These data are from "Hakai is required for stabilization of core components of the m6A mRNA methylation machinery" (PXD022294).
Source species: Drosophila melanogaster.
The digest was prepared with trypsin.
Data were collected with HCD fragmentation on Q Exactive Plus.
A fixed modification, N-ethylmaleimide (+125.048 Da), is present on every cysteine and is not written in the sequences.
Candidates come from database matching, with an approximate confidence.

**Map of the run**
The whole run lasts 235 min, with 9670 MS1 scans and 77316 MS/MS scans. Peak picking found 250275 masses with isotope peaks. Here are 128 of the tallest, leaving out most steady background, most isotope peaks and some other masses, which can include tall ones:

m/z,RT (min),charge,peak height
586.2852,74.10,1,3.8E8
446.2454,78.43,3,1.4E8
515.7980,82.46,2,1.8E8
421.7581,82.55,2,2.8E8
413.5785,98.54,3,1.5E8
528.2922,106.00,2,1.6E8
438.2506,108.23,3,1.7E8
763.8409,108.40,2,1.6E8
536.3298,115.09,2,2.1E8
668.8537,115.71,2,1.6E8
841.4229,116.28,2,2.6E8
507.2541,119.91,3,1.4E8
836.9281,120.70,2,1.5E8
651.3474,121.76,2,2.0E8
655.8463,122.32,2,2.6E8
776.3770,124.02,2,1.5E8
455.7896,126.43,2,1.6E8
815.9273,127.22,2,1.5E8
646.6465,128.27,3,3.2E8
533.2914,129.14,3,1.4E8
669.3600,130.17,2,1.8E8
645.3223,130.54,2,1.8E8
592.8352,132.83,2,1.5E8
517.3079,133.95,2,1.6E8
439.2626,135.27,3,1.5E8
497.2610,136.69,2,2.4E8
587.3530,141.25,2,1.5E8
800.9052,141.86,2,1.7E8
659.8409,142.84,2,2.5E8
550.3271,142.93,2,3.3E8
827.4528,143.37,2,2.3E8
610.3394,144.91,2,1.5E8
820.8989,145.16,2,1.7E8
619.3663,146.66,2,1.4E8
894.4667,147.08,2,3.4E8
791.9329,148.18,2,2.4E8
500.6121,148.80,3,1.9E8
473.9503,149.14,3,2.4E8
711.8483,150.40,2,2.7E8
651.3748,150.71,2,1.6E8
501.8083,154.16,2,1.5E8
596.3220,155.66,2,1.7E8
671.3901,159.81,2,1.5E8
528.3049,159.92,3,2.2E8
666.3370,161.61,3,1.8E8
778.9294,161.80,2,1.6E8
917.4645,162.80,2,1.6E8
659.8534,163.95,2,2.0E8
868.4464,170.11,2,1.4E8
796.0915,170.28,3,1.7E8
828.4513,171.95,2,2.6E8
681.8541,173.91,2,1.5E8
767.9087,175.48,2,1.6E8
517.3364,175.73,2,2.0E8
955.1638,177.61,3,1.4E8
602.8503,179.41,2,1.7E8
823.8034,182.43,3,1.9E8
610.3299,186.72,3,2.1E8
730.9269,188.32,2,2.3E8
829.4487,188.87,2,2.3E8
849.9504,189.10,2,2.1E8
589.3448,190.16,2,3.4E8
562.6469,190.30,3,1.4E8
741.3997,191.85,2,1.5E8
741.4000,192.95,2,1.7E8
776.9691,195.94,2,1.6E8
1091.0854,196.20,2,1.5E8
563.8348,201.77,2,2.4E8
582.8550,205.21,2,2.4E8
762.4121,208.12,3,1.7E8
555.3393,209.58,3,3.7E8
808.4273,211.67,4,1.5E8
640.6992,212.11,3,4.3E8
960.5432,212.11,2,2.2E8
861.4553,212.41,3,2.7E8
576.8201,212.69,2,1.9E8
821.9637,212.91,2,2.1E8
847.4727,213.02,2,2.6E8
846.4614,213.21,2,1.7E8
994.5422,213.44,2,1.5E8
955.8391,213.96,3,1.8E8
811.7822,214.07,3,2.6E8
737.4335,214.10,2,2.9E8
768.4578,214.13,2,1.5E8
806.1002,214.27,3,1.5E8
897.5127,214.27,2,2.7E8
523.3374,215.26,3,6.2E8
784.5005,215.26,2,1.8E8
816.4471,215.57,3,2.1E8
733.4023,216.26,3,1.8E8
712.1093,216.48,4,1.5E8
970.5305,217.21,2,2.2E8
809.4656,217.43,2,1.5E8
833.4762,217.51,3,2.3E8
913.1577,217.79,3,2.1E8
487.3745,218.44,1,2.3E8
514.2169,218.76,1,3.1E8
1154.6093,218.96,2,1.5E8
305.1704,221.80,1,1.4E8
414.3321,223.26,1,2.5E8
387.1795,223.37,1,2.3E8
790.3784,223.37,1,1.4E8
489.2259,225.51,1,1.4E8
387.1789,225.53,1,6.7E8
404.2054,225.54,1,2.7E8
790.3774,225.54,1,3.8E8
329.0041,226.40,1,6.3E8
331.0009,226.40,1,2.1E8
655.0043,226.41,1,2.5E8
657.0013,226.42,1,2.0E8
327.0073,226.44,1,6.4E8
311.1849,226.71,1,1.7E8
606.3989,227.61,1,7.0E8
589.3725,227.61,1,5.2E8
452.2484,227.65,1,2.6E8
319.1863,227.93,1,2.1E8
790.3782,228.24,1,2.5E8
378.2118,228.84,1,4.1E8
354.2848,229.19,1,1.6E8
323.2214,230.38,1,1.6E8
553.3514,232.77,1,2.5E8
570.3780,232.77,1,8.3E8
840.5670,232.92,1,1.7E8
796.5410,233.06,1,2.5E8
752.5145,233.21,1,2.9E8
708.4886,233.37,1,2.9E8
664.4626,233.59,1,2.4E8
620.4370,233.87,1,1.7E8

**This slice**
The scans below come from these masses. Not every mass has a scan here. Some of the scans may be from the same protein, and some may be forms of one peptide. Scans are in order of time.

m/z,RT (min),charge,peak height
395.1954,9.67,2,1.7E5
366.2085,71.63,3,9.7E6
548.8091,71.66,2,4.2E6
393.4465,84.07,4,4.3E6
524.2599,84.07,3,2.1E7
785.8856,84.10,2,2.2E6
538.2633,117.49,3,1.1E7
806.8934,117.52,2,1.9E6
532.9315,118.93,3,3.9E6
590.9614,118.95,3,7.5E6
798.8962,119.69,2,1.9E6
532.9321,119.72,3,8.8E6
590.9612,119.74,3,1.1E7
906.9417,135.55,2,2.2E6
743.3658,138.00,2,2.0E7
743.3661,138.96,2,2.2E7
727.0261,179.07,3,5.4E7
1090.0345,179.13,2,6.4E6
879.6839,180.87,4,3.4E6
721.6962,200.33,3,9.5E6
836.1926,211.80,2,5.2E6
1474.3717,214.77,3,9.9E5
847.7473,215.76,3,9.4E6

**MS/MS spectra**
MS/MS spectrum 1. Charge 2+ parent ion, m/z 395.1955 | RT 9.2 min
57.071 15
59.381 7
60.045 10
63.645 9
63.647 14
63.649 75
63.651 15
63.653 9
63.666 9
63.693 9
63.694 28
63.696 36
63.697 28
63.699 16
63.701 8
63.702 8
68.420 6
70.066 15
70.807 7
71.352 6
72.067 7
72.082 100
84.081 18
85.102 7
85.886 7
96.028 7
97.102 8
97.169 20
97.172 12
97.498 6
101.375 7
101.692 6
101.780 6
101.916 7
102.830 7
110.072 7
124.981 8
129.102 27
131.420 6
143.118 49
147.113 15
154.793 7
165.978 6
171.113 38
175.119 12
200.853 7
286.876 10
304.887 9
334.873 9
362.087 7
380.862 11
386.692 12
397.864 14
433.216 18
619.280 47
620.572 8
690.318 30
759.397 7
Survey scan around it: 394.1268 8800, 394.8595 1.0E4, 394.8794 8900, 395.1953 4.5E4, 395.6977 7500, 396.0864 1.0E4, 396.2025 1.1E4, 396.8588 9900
Annotated peaks: 60.05 [imm S], 72.08 [imm V], 143.12 [a2+], 171.11 [b2+], 175.12 [y1+], 433.22 [y4+], 619.28 [y6+], 690.32 [y7+]
Assignment: VAGEGSNR
Confidence: 65%
Other candidates: none of these [35%]

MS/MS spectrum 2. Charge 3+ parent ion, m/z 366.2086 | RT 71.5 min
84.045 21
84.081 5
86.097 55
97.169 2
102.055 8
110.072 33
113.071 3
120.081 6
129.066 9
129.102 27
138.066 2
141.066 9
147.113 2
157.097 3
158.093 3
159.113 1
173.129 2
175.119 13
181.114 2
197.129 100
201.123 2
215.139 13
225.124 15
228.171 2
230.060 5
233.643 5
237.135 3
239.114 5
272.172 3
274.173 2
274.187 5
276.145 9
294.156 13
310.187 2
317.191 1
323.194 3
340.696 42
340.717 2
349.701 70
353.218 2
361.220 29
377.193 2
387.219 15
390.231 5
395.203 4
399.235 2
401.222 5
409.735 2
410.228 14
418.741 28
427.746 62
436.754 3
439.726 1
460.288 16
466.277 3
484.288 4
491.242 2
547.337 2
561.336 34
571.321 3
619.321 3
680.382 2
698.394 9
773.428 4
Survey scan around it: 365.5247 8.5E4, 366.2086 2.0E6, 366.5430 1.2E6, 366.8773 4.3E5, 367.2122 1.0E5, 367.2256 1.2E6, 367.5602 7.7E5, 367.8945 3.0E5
Annotated peaks: 84.05 [imm E-H2O], 86.10 [imm L/I], 102.06 [a1+], 110.07 [imm H], 129.10 [internal-GV-CO], 157.10 [internal-GV], 158.09 [y1-NH3+], 173.13 [internal-TV-CO], 175.12 [y1+], 181.11 [y3++], 201.12 [internal-TV], 215.14 [a2+], 225.12 [b2-H2O+], 237.14 [internal-VH], 239.11 [internal-HT], 274.19 [y2+], 294.16 [internal-GVH], 323.19 [y9+++], 340.70 [y6-H2O++], 349.70 [y6++], 361.22 [y3+], 390.23 [y7-H2O++], 395.20 [internal-GVHT], 399.24 [y7++], 418.74 [y8-H2O++], 427.75 [y8++], 460.29 [y4+], 484.29 [y9++], 561.34 [y5+], 619.32 [b6-H2O+], 680.38 [y6-H2O+], 698.39 [y6+]
Assignment: ELGVHTVSVR
Confidence: 99%

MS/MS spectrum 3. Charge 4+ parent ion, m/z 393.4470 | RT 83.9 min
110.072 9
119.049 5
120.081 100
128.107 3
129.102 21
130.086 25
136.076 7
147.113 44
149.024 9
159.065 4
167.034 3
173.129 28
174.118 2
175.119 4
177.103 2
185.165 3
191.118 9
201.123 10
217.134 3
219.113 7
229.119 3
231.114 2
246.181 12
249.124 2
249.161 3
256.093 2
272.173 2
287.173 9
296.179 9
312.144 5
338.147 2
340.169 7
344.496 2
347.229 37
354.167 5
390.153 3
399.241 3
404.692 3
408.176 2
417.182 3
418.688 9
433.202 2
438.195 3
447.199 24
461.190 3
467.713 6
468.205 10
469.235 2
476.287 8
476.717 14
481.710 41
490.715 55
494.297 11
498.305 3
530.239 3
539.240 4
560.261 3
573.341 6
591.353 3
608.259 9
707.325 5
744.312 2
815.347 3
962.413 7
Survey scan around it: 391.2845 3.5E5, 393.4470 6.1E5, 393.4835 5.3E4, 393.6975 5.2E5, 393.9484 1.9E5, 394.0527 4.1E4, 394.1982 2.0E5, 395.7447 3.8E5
Annotated peaks: 110.07 [imm H], 120.08 [imm F], 129.10 [y1-H2O+], 130.09 [y1-NH3+], 147.11 [y1+], 173.13 [internal-TV-CO], 174.12 [y3++], 191.12 [a2+], 201.12 [internal-TV], 219.11 [b2+], 229.12 [internal-VE], 231.11 [internal-FT-H2O], 246.18 [y2+], 249.12 [internal-FT], 287.17 [y5-H2O++], 296.18 [y5++], 347.23 [y3+], 354.17 [b6++], 390.15 [internal-DHH], 418.69 [b7++], 438.20 [b8-H2O++], 447.20 [b8++], 461.19 [internal-ADHH], 476.29 [y4-H2O+], 481.71 [b9-H2O++], 490.72 [b9++], 494.30 [y4+], 530.24 [b10-H2O++], 539.24 [b10++], 573.34 [y5-H2O+], 591.35 [y5+], 608.26 [b5+], 707.33 [b6+], 962.41 [b9-H2O+]
Assignment: FADHHVEGSPFTVK
Confidence: 99%

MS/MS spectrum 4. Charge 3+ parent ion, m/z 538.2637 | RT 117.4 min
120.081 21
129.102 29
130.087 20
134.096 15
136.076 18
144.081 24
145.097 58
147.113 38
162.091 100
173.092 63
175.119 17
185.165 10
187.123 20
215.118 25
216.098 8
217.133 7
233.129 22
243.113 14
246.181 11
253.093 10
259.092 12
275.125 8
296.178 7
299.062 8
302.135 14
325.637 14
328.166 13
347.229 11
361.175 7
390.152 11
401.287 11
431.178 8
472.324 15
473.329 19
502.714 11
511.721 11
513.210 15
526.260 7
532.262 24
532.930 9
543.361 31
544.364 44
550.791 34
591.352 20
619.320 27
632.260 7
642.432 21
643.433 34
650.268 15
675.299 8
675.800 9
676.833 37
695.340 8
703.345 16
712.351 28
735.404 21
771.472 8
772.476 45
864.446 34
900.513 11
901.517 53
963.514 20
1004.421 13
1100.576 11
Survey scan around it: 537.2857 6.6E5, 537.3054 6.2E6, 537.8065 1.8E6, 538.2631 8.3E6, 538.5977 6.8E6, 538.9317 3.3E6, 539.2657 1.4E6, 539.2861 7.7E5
Relative to scan 3, this peptide measures about 42.01 Da heavier. Recurring here: that scan's y1+, y2+, y3+, y5+ and y5++. Shifted by that mass, divided by the ion's charge: that scan's b5+ to 650.27, b9++ to 511.72.
Annotated peaks: 120.08 [imm F], 129.10 [y1-H2O+], 130.09 [y1-NH3+], 147.11 [y1+], 162.09 [a1+], 233.13 [a2+], 243.11 [b2-H2O+], 246.18 [y2+], 253.09 [internal-DH], 275.13 [internal-HH], 296.18 [y5++], 325.64 [b5++], 347.23 [y3+], 390.15 [internal-DHH], 502.71 [b9-H2O++], 511.72 [b9++], 513.21 [b4+], 532.26 [precursor-H2O+++], 550.79 [y10++], 591.35 [y5+], 619.32 [y11++], 632.26 [b5-H2O+], 650.27 [b5+], 675.30 [b12-H2O++], 675.80 [b12-H2O++ 13C], 676.83 [y12++], 703.35 [y13-H2O++], 712.35 [y13++], 735.40 [y7+], 864.45 [y8+], 963.51 [y9+], 1004.42 [b9-H2O+], 1100.58 [y10+]
Assignment: [Acetyl]-FADHHVEGSPFTVK
Confidence: 85%
Other candidates: none of these [15%]

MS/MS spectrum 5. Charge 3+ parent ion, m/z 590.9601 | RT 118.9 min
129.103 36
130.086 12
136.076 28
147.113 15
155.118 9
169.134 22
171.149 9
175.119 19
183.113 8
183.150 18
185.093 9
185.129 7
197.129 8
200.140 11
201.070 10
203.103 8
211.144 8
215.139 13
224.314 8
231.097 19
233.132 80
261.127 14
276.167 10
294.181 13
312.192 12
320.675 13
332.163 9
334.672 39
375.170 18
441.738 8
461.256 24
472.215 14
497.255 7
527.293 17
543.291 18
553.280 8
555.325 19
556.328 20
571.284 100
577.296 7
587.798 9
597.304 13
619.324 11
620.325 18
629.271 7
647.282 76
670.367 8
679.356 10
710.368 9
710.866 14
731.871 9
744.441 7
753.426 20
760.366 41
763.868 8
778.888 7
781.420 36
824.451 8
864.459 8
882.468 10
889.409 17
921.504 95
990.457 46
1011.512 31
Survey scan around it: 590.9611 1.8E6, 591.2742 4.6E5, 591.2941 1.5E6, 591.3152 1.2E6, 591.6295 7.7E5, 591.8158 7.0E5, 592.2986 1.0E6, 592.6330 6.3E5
Annotated peaks: 129.10 [y1-H2O+], 130.09 [y1-NH3+], 147.11 [y1+], 294.18 [internal-PIT-H2O], 312.19 [internal-PIT], 334.67 [b6++], 375.17 [y2+], 441.74 [b8++], 472.22 [b4+], 497.26 [b9-H2O++], 543.29 [a5+], 571.28 [b5+], 629.27 [y5-H2O+], 647.28 [y5+], 753.43 [a7+], 760.37 [y6+], 781.42 [b7+], 864.46 [b8-H2O+], 882.47 [b8+], 889.41 [y7+], 990.46 [y8+], 1011.51 [b9+]
Assignment: ERDAVPITEIGSQCK
Confidence: 99%

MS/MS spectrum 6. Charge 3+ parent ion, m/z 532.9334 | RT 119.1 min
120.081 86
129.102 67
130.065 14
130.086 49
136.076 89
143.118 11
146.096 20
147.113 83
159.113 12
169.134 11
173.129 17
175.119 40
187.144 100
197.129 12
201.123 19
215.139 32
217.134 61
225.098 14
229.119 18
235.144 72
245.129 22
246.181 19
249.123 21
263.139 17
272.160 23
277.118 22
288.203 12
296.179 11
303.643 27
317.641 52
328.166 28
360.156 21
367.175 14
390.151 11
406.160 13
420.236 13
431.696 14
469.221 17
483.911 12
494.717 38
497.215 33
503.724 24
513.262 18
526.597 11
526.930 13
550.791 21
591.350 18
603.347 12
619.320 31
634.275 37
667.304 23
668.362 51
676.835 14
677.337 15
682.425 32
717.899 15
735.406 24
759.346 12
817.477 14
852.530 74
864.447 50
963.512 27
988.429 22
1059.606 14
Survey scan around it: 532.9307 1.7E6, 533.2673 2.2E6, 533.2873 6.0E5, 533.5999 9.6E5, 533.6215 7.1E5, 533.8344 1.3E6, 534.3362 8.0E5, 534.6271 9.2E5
Relative to scan 3, the neutral mass is about 26.02 Da heavier. The peaks in common include that scan's y1+, y2+, y5+ and y5++. Moved by the same mass, divided by the ion's charge: scan 3's b2+ to 245.13, b5+ to 634.28, b6++ to 367.18, b7++ to 431.70, b9++ to 503.72.
Annotated peaks: 120.08 [imm F], 129.10 [y1-H2O+], 130.09 [y1-NH3+], 146.10 [a1+], 147.11 [y1+], 173.13 [internal-TV-CO], 201.12 [internal-TV], 217.13 [a2+], 229.12 [internal-VE], 245.13 [b2+], 246.18 [y2+], 249.12 [internal-FT], 296.18 [y5++], 317.64 [b5++], 360.16 [b3+], 367.18 [b6++], 390.15 [internal-DHH], 431.70 [b7++], 469.22 [a4+], 494.72 [b9-H2O++], 497.22 [b4+], 503.72 [b9++], 526.93 [precursor-H2O+++], 550.79 [y10++], 591.35 [y5+], 619.32 [y11++], 634.28 [b5+], 667.30 [b12-H2O++], 676.84 [y12++], 677.34 [y12++ 13C], 735.41 [y7+], 864.45 [y8+], 963.51 [y9+], 988.43 [b9-H2O+]
Assignment: [Delta:H(2)C(2)]-FADHHVEGSPFTVK
Confidence: 85%
Other candidates: none of these [15%]

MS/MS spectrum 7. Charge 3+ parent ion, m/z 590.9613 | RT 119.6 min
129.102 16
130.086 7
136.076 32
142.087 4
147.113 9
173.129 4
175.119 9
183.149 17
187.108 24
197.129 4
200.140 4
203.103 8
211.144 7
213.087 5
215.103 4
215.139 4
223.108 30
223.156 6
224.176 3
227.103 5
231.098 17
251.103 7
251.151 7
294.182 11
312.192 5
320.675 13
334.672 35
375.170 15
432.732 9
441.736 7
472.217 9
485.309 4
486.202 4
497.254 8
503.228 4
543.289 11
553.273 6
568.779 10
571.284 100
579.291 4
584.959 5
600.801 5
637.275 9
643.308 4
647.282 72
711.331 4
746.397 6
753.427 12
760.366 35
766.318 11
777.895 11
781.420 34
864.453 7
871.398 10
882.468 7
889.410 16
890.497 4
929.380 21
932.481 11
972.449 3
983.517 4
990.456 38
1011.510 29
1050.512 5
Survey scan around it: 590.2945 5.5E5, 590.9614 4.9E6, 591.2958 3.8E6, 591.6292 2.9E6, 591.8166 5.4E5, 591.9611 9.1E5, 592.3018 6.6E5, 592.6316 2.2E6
Same precursor as scan 5. Recurring here: that scan's b8++, b9+, y1+, y2+, y5+, y6+, y7+ and y8+.
Annotated peaks: 129.10 [y1-H2O+], 130.09 [y1-NH3+], 147.11 [y1+], 183.15 [internal-PI-CO], 197.13 [internal-VP], 203.10 [internal-TE-CO], 211.14 [internal-PI], 213.09 [internal-TE-H2O], 215.14 [internal-IT], 231.10 [internal-TE], 294.18 [internal-PIT-H2O], 312.19 [internal-PIT], 334.67 [b6++], 375.17 [y2+], 432.73 [b8-H2O++], 441.74 [b8++], 472.22 [b4+], 486.20 [y3-NH3+], 497.25 [b9-H2O++], 503.23 [y3+], 543.29 [a5+], 553.27 [b5-H2O+], 571.28 [b5+], 584.96 [precursor-H2O+++], 600.80 [y10++], 647.28 [y5+], 753.43 [a7+], 760.37 [y6+], 781.42 [b7+], 864.45 [b8-H2O+], 871.40 [y7-H2O+], 882.47 [b8+], 889.41 [y7+], 972.45 [y8-H2O+], 983.52 [a9+], 990.46 [y8+], 1011.51 [b9+]
Assignment: ERDAVPITEIGSQCK
Confidence: 99%

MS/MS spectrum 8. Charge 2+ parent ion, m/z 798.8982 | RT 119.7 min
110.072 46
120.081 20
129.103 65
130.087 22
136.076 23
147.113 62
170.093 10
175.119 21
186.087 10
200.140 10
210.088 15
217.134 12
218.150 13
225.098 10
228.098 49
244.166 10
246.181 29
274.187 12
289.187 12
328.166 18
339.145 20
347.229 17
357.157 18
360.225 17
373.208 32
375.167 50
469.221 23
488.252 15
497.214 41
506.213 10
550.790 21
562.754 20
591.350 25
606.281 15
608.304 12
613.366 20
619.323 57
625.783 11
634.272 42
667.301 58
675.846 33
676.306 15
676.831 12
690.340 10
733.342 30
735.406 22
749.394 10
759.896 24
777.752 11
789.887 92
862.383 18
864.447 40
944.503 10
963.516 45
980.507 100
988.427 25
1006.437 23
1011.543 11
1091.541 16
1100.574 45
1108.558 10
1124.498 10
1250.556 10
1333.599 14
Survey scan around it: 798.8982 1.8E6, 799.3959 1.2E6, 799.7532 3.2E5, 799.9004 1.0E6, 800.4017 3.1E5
The same neutral mass as scan 6, at another charge. Shared peaks include scan 6's y2+, y5+, y7+, y8+, y9+, y10++, y11++ and y12++.
Annotated peaks: 110.07 [imm H], 120.08 [imm F], 129.10 [y1-H2O+], 130.09 [y1-NH3+], 147.11 [y1+], 217.13 [a2+], 246.18 [y2+], 347.23 [y3+], 469.22 [a4+], 497.21 [b4+], 550.79 [y10++], 591.35 [y5+], 606.28 [a5+], 619.32 [y11++], 625.78 [b11++], 634.27 [b5+], 667.30 [b12-H2O++], 676.31 [b12++], 676.83 [y12++], 733.34 [b6+], 735.41 [y7+], 789.89 [precursor-H2O++], 862.38 [b7+], 864.45 [y8+], 963.52 [y9+], 988.43 [b9-H2O+], 1006.44 [b9+], 1100.57 [y10+], 1250.56 [b11+], 1333.60 [b12-H2O+]
Assignment: [Delta:H(2)C(2)]-FADHHVEGSPFTVK
Confidence: 85%
Other candidates: none of these [15%]

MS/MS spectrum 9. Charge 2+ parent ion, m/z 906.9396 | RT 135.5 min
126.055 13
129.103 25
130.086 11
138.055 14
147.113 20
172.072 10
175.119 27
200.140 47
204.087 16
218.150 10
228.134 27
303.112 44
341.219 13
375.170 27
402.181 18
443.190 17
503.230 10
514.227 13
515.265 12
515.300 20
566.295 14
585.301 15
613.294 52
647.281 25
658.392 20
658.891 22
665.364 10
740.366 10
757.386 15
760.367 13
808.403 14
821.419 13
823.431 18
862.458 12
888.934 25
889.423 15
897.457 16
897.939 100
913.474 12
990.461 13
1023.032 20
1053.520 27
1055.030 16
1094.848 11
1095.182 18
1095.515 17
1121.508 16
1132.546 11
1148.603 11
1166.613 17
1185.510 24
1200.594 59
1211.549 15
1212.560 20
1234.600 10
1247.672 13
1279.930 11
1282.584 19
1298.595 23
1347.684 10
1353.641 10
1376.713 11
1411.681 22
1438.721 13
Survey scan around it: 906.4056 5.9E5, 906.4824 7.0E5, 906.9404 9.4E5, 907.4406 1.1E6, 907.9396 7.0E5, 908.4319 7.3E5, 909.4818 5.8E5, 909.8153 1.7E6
Against scan 7, the neutral mass is about 42.00 Da heavier. Shared peaks include scan 7's y1+, y2+, y3+, y5+, y6+ and y8+. Shifted by that mass: that scan's b4+ to 514.23, b5+ to 613.29, b7+ to 823.43, b9+ to 1053.52.
Annotated peaks: 129.10 [y1-H2O+], 130.09 [y1-NH3+], 147.11 [y1+], 375.17 [y2+], 443.19 [b3+], 503.23 [y3+], 514.23 [b4+], 585.30 [a5+], 613.29 [b5+], 647.28 [y5+], 760.37 [y6+], 821.42 [y14++], 823.43 [b7+], 897.94 [precursor-H2O++], 990.46 [y8+], 1053.52 [b9+], 1148.60 [b10-H2O+], 1166.61 [b10+], 1200.59 [y10+], 1438.72 [b13+]
Assignment: [Acetyl]-ERDAVPITEIGSQCK
Confidence: 70%
Other candidates: none of these [30%]

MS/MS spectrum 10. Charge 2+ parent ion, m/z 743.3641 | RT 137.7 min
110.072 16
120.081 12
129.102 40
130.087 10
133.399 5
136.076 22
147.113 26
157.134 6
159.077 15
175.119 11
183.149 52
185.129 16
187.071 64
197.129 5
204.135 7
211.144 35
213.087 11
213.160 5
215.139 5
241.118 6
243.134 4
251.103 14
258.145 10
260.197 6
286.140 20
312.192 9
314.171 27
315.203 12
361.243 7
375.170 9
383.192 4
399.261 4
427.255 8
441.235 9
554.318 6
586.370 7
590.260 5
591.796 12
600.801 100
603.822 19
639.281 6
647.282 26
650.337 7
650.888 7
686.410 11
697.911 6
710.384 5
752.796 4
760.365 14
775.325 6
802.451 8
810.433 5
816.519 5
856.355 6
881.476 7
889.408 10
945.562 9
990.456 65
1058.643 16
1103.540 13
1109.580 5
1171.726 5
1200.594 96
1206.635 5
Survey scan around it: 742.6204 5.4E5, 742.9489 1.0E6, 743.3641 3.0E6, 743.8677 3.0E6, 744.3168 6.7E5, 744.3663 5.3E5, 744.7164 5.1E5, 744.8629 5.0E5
Against scan 5, this peptide measures about 285.14 Da lighter. Recurring here: scan 5's y1+, y2+, y5+, y6+, y7+ and y8+. Moved by the same mass: scan 5's b4+ to 187.07 (b2+ here), b5+ to 286.14 (b3+ here).
Annotated peaks: 129.10 [y1-H2O+], 130.09 [y1-NH3+], 147.11 [y1+], 159.08 [a2+], 183.15 [internal-PI-CO], 187.07 [b2+], 197.13 [internal-VP], 211.14 [internal-PI], 215.14 [internal-IT], 243.13 [internal-EI], 258.15 [a3+], 286.14 [b3+], 312.19 [internal-PIT], 375.17 [y2+], 383.19 [b4+], 441.24 [internal-PITE], 554.32 [internal-PITEI], 590.26 [y4+], 591.80 [y10-H2O++], 600.80 [y10++], 647.28 [y5+], 650.34 [y11++], 760.37 [y6+], 889.41 [y7+], 990.46 [y8+], 1103.54 [y9+], 1200.59 [y10+]
Assignment: DAVPITEIGSQCK
Confidence: 99%

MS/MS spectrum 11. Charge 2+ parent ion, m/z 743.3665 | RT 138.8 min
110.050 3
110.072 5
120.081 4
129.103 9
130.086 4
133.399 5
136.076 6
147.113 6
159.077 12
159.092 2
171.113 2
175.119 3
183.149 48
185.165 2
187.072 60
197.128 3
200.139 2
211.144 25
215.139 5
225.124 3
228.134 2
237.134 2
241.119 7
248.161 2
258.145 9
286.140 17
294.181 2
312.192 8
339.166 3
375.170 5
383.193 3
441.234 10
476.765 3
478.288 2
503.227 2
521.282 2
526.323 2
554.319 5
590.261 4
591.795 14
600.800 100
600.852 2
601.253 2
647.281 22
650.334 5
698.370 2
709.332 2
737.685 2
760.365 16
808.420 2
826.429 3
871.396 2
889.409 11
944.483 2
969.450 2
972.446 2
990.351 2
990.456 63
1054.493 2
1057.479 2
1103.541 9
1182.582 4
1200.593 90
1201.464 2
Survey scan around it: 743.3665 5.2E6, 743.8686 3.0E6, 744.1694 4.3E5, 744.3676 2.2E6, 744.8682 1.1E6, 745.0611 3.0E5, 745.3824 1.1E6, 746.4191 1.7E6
The same precursor as scan 10. Shared peaks include that scan's y5+, y6+, y7+, y8+, y9+, y10+, y10++ and y11++.
Annotated peaks: 129.10 [y1-H2O+], 130.09 [y1-NH3+], 147.11 [y1+], 159.08 [a2+], 171.11 [internal-AV], 183.15 [internal-PI-CO], 187.07 [b2+], 197.13 [internal-VP], 211.14 [internal-PI], 215.14 [internal-IT], 258.15 [a3+], 286.14 [b3+], 294.18 [internal-PIT-H2O], 312.19 [internal-PIT], 375.17 [y2+], 383.19 [b4+], 441.23 [internal-PITE], 503.23 [y3+], 554.32 [internal-PITEI], 590.26 [y4+], 591.80 [y10-H2O++], 600.80 [y10++], 647.28 [y5+], 650.33 [y11++], 760.37 [y6+], 871.40 [y7-H2O+], 889.41 [y7+], 972.45 [y8-H2O+], 990.46 [y8+], 1103.54 [y9+], 1182.58 [y10-H2O+], 1200.59 [y10+]
Assignment: DAVPITEIGSQCK
Confidence: 99%

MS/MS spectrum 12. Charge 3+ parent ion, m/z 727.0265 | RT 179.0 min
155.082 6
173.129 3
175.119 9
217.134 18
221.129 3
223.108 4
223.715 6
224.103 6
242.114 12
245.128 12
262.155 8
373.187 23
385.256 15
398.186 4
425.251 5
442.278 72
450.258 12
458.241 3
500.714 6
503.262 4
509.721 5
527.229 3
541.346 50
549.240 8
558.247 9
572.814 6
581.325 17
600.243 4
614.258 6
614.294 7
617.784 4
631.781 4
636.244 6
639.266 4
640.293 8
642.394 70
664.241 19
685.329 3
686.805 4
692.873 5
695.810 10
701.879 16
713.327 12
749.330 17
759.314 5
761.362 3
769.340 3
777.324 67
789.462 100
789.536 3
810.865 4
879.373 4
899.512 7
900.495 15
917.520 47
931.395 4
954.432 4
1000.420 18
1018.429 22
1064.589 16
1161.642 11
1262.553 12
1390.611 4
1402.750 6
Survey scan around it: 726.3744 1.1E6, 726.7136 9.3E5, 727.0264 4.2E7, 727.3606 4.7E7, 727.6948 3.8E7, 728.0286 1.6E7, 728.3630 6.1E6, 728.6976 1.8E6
Annotated peaks: 155.08 [internal-PG], 175.12 [y1+], 217.13 [internal-PF-CO], 223.11 [a2+], 224.10 [internal-PGS-H2O], 242.11 [internal-PGS], 245.13 [internal-PF], 373.19 [internal-PFQ], 385.26 [y3+], 398.19 [internal-M[Oxidation]HI], 425.25 [y4-NH3+], 442.28 [y4+], 450.26 [y8-H2O++], 500.71 [b9-H2O++], 509.72 [b9++], 527.23 [internal-EM[Oxidation]HI], 541.35 [y5+], 549.24 [b10-H2O++], 558.25 [b10++], 572.81 [y10-NH3++], 581.33 [y10++], 600.24 [b5-CH4SO+], 614.29 [internal-PGSPFQ], 631.78 [b11++], 636.24 [a5+], 642.39 [y6+], 664.24 [b5+], 686.81 [b12-H2O++], 692.87 [y13-H2O++], 695.81 [b12++], 701.88 [y13++], 713.33 [b6-CH4SO+], 749.33 [a6+], 759.31 [b6-H2O+], 769.34 [b13++], 777.32 [b6+], 789.46 [y7+], 810.87 [b14-H2O++], 899.51 [y8-H2O+], 900.50 [y8-NH3+], 917.52 [y8+], 931.40 [b8+], 954.43 [b9-CH4SO+], 1000.42 [b9-H2O+], 1018.43 [b9+], 1064.59 [y9+], 1161.64 [y10+], 1262.55 [b11+], 1390.61 [b12+], 1402.75 [y13+]
Assignment: YSEM[Oxidation]HIPGSPFQFTVGPLR
Confidence: 99%

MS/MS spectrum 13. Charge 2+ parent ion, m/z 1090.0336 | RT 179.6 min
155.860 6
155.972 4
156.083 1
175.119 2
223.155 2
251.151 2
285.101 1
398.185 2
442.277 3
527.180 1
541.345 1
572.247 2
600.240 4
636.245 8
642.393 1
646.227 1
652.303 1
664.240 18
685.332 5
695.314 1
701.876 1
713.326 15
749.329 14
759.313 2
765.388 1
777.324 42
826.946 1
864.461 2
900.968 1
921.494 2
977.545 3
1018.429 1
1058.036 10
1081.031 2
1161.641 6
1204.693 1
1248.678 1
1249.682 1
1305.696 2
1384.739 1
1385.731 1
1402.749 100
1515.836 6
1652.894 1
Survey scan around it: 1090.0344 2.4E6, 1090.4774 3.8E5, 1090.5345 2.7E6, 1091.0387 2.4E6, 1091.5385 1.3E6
The same neutral mass as scan 12, in a different charge state. The peaks in common include that scan's b9+, y1+, y4+, y5+, y6+, y10+, y13+ and y13++.
Annotated peaks: 175.12 [y1+], 223.16 [internal-HI-CO], 251.15 [internal-HI], 285.10 [internal-M[Oxidation]H], 398.19 [internal-M[Oxidation]HI], 442.28 [y4+], 527.18 [b4+], 541.35 [y5+], 600.24 [b5-CH4SO+], 636.25 [a5+], 642.39 [y6+], 646.23 [b5-H2O+], 664.24 [b5+], 701.88 [y13++], 713.33 [b6-CH4SO+], 749.33 [a6+], 759.31 [b6-H2O+], 777.32 [b6+], 826.95 [y15++], 1018.43 [b9+], 1058.04 [precursor-CH4SO++], 1081.03 [precursor-H2O++], 1161.64 [y10+], 1248.68 [y11+], 1249.68 [y11+ 13C], 1305.70 [y12+], 1384.74 [y13-H2O+], 1385.73 [y13-NH3+], 1402.75 [y13+], 1515.84 [y14+], 1652.89 [y15+]
Assignment: YSEM[Oxidation]HIPGSPFQFTVGPLR
Confidence: 99%

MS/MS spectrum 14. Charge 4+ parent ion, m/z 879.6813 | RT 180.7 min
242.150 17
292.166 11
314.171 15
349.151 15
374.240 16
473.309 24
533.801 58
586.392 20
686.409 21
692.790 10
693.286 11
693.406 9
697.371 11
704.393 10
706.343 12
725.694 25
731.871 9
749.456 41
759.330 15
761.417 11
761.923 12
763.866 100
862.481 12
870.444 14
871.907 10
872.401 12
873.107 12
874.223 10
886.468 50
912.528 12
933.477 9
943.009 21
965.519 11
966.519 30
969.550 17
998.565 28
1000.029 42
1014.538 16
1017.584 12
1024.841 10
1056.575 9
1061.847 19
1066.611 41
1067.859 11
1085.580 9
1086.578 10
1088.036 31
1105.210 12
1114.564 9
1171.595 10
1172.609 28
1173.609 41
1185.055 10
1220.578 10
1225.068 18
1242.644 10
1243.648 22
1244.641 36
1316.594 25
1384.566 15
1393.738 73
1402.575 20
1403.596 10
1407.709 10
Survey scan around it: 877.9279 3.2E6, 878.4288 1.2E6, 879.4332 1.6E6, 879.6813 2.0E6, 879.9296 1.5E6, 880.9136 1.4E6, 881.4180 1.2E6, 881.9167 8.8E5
Annotated peaks: 242.15 [internal-IQ], 292.17 [internal-YK], 314.17 [b3+], 374.24 [y3+], 473.31 [y4+], 533.80 [y9++], 586.39 [y5+], 692.79 [b12-H2O++], 693.29 [b12-NH3++], 697.37 [y12++], 749.46 [y6+], 761.42 [y13++], 761.92 [y13++ 13C], 871.91 [b15++], 872.40 [b15++ 13C], 886.47 [y15++], 912.53 [y7+], 943.01 [y16++], 969.55 [y8+], 1000.03 [y17++], 1024.84 [y26+++], 1056.58 [y18++], 1105.21 [y28+++], 1384.57 [b12-H2O+], 1393.74 [y12+], 1402.58 [b12+]
Assignment: AEIQCTDKDDGTLNISYKPTEPGYYIVNLK picked at isotope +2
Confidence: 95%

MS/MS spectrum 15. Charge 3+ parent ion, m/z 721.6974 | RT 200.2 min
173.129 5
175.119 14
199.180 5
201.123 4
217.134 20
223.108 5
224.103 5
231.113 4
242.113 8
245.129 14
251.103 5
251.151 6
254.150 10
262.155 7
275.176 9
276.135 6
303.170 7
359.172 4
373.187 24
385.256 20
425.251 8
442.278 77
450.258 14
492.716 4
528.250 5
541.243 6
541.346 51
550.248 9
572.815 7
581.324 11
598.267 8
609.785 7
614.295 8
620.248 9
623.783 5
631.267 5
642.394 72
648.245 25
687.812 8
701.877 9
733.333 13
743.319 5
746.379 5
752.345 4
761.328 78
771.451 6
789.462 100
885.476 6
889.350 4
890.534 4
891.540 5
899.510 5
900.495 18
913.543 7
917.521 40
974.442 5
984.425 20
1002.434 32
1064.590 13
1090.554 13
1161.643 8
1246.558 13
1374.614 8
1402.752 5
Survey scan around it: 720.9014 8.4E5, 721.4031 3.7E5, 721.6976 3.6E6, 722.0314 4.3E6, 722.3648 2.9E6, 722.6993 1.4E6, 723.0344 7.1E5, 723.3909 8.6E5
Relative to scan 13, this peptide measures about 15.98 Da lighter. Recurring here: scan 13's y1+, y4+, y5+, y6+, y10+, y13+ and y13++. Moved by the same mass: that scan's b5+ to 648.25, b6+ to 761.33, b9+ to 1002.43.
Annotated peaks: 173.13 [internal-TV-CO], 175.12 [y1+], 201.12 [internal-TV], 217.13 [internal-PF-CO], 223.11 [a2+], 224.10 [internal-PGS-H2O], 242.11 [internal-PGS], 245.13 [internal-PF], 251.10 [b2+], 251.15 [internal-HI], 254.15 [internal-VGP], 276.14 [internal-FQ], 373.19 [internal-PFQ], 385.26 [y3+], 425.25 [y4-NH3+], 442.28 [y4+], 450.26 [y8-H2O++], 492.72 [b9-H2O++], 541.24 [b10-H2O++], 541.35 [y5+], 550.25 [b10++], 572.82 [y10-NH3++], 581.32 [y10++], 614.30 [internal-PGSPFQ], 620.25 [a5+], 623.78 [b11++], 642.39 [y6+], 648.25 [b5+], 687.81 [b12++], 701.88 [y13++], 733.33 [a6+], 743.32 [b6-H2O+], 752.35 [b13-H2O++], 761.33 [b6+], 771.45 [y7-H2O+], 789.46 [y7+], 899.51 [y8-H2O+], 900.50 [y8-NH3+], 917.52 [y8+], 974.44 [a9+], 984.43 [b9-H2O+], 1002.43 [b9+], 1064.59 [y9+], 1161.64 [y10+], 1246.56 [b11+], 1374.61 [b12+], 1402.75 [y13+]
Assignment: YSEMHIPGSPFQFTVGPLR
Confidence: 99%

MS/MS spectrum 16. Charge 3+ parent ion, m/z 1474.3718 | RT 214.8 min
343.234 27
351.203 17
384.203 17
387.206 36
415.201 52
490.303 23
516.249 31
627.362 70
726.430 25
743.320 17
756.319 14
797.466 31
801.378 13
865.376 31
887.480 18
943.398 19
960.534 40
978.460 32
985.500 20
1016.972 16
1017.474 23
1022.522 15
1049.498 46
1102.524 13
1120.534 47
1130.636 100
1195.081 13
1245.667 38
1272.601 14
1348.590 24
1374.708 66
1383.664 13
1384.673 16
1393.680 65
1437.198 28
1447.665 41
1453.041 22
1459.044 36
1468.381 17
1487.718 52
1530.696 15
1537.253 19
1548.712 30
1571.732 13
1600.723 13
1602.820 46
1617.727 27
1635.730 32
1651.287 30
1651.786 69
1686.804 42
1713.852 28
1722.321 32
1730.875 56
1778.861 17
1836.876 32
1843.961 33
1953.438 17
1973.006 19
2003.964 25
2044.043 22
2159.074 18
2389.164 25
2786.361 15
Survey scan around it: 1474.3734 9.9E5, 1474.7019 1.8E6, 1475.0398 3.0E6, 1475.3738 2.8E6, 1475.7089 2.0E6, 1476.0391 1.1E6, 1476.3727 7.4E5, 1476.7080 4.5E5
Annotated peaks: 343.23 [y3+], 351.20 [b4-CH4SO+], 384.20 [internal-VHF], 387.21 [a4+], 415.20 [b4+], 490.30 [y4+], 516.25 [b5+], 627.36 [y5+], 726.43 [y6+], 797.47 [y7+], 801.38 [b8-CH4SO+], 865.38 [b8+], 960.53 [y8+], 978.46 [b9+], 985.50 [b10-CH4SO+], 1022.52 [y18++], 1049.50 [b10+], 1102.52 [b11-H2O+], 1120.53 [b11+], 1130.64 [y10+], 1195.08 [y21++], 1245.67 [y11+], 1348.59 [b12+], 1374.71 [y12+], 1383.66 [b13-CH4SO+], 1384.67 [y25-H2O++], 1393.68 [y25++], 1437.20 [y26++], 1447.67 [b13+], 1453.04 [precursor-CH4SO+++], 1487.72 [y27++], 1530.70 [b14-H2O+], 1537.25 [y28++], 1548.71 [b14+], 1602.82 [y14+], 1617.73 [b15-H2O+], 1635.73 [b15+], 1651.29 [y29++], 1651.79 [y29++ 13C], 1686.80 [y30++], 1713.85 [y15-NH3+], 1722.32 [y31++], 1730.88 [y15+], 1778.86 [y32++], 1843.96 [y16+], 1953.44 [y35++], 1973.01 [y17+], 2003.96 [y36++], 2044.04 [y18+], 2159.07 [y19+], 2389.16 [y21+], 2786.36 [y25+]
Assignment: M[Oxidation]PGITSFDLAACVTSPSNVTEDAEIQEVEDGLYAVHFVPK
Confidence: 99%

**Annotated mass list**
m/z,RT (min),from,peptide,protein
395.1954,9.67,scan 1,VAGEGSNR (uncertain),"cher, if the peptide is right"
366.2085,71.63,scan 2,ELGVHTVSVR,cher
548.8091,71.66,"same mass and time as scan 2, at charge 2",ELGVHTVSVR,cher
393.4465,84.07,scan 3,FADHHVEGSPFTVK,cher
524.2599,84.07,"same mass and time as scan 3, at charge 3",FADHHVEGSPFTVK,cher
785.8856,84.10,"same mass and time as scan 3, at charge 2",FADHHVEGSPFTVK,cher
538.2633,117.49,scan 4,[Acetyl]-FADHHVEGSPFTVK,cher
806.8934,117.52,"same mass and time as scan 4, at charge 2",[Acetyl]-FADHHVEGSPFTVK,cher
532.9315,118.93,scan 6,[Delta:H(2)C(2)]-FADHHVEGSPFTVK,cher
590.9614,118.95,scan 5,ERDAVPITEIGSQCK,cher
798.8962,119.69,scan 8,[Delta:H(2)C(2)]-FADHHVEGSPFTVK,cher
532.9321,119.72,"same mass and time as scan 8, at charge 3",[Delta:H(2)C(2)]-FADHHVEGSPFTVK,cher
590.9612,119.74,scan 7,ERDAVPITEIGSQCK,cher
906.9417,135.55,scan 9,[Acetyl]-ERDAVPITEIGSQCK (uncertain),"cher, if the peptide is right"
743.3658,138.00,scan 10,DAVPITEIGSQCK,cher
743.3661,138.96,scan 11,DAVPITEIGSQCK,cher
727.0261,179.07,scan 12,YSEM[Oxidation]HIPGSPFQFTVGPLR,cher
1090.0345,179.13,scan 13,YSEM[Oxidation]HIPGSPFQFTVGPLR,cher
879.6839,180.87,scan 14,AEIQCTDKDDGTLNISYKPTEPGYYIVNLK picked at isotope +2,cher
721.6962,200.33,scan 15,YSEMHIPGSPFQFTVGPLR,cher
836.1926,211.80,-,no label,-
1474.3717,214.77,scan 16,M[Oxidation]PGITSFDLAACVTSPSNVTEDAEIQEVEDGLYAVHFVPK,cher
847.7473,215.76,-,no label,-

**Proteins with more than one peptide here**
- Scans 2, 3, 4, 5, 6, 7, 8, 10, 11, 12, 13, 14, 15 and 16: 7 peptides of Filamin-A (cher, Q9VEN1). These scans cover residues 1654-1697, 1713-1727 and 1732-1800 of its 2210 residues. Scans 1 and 9 may belong here too.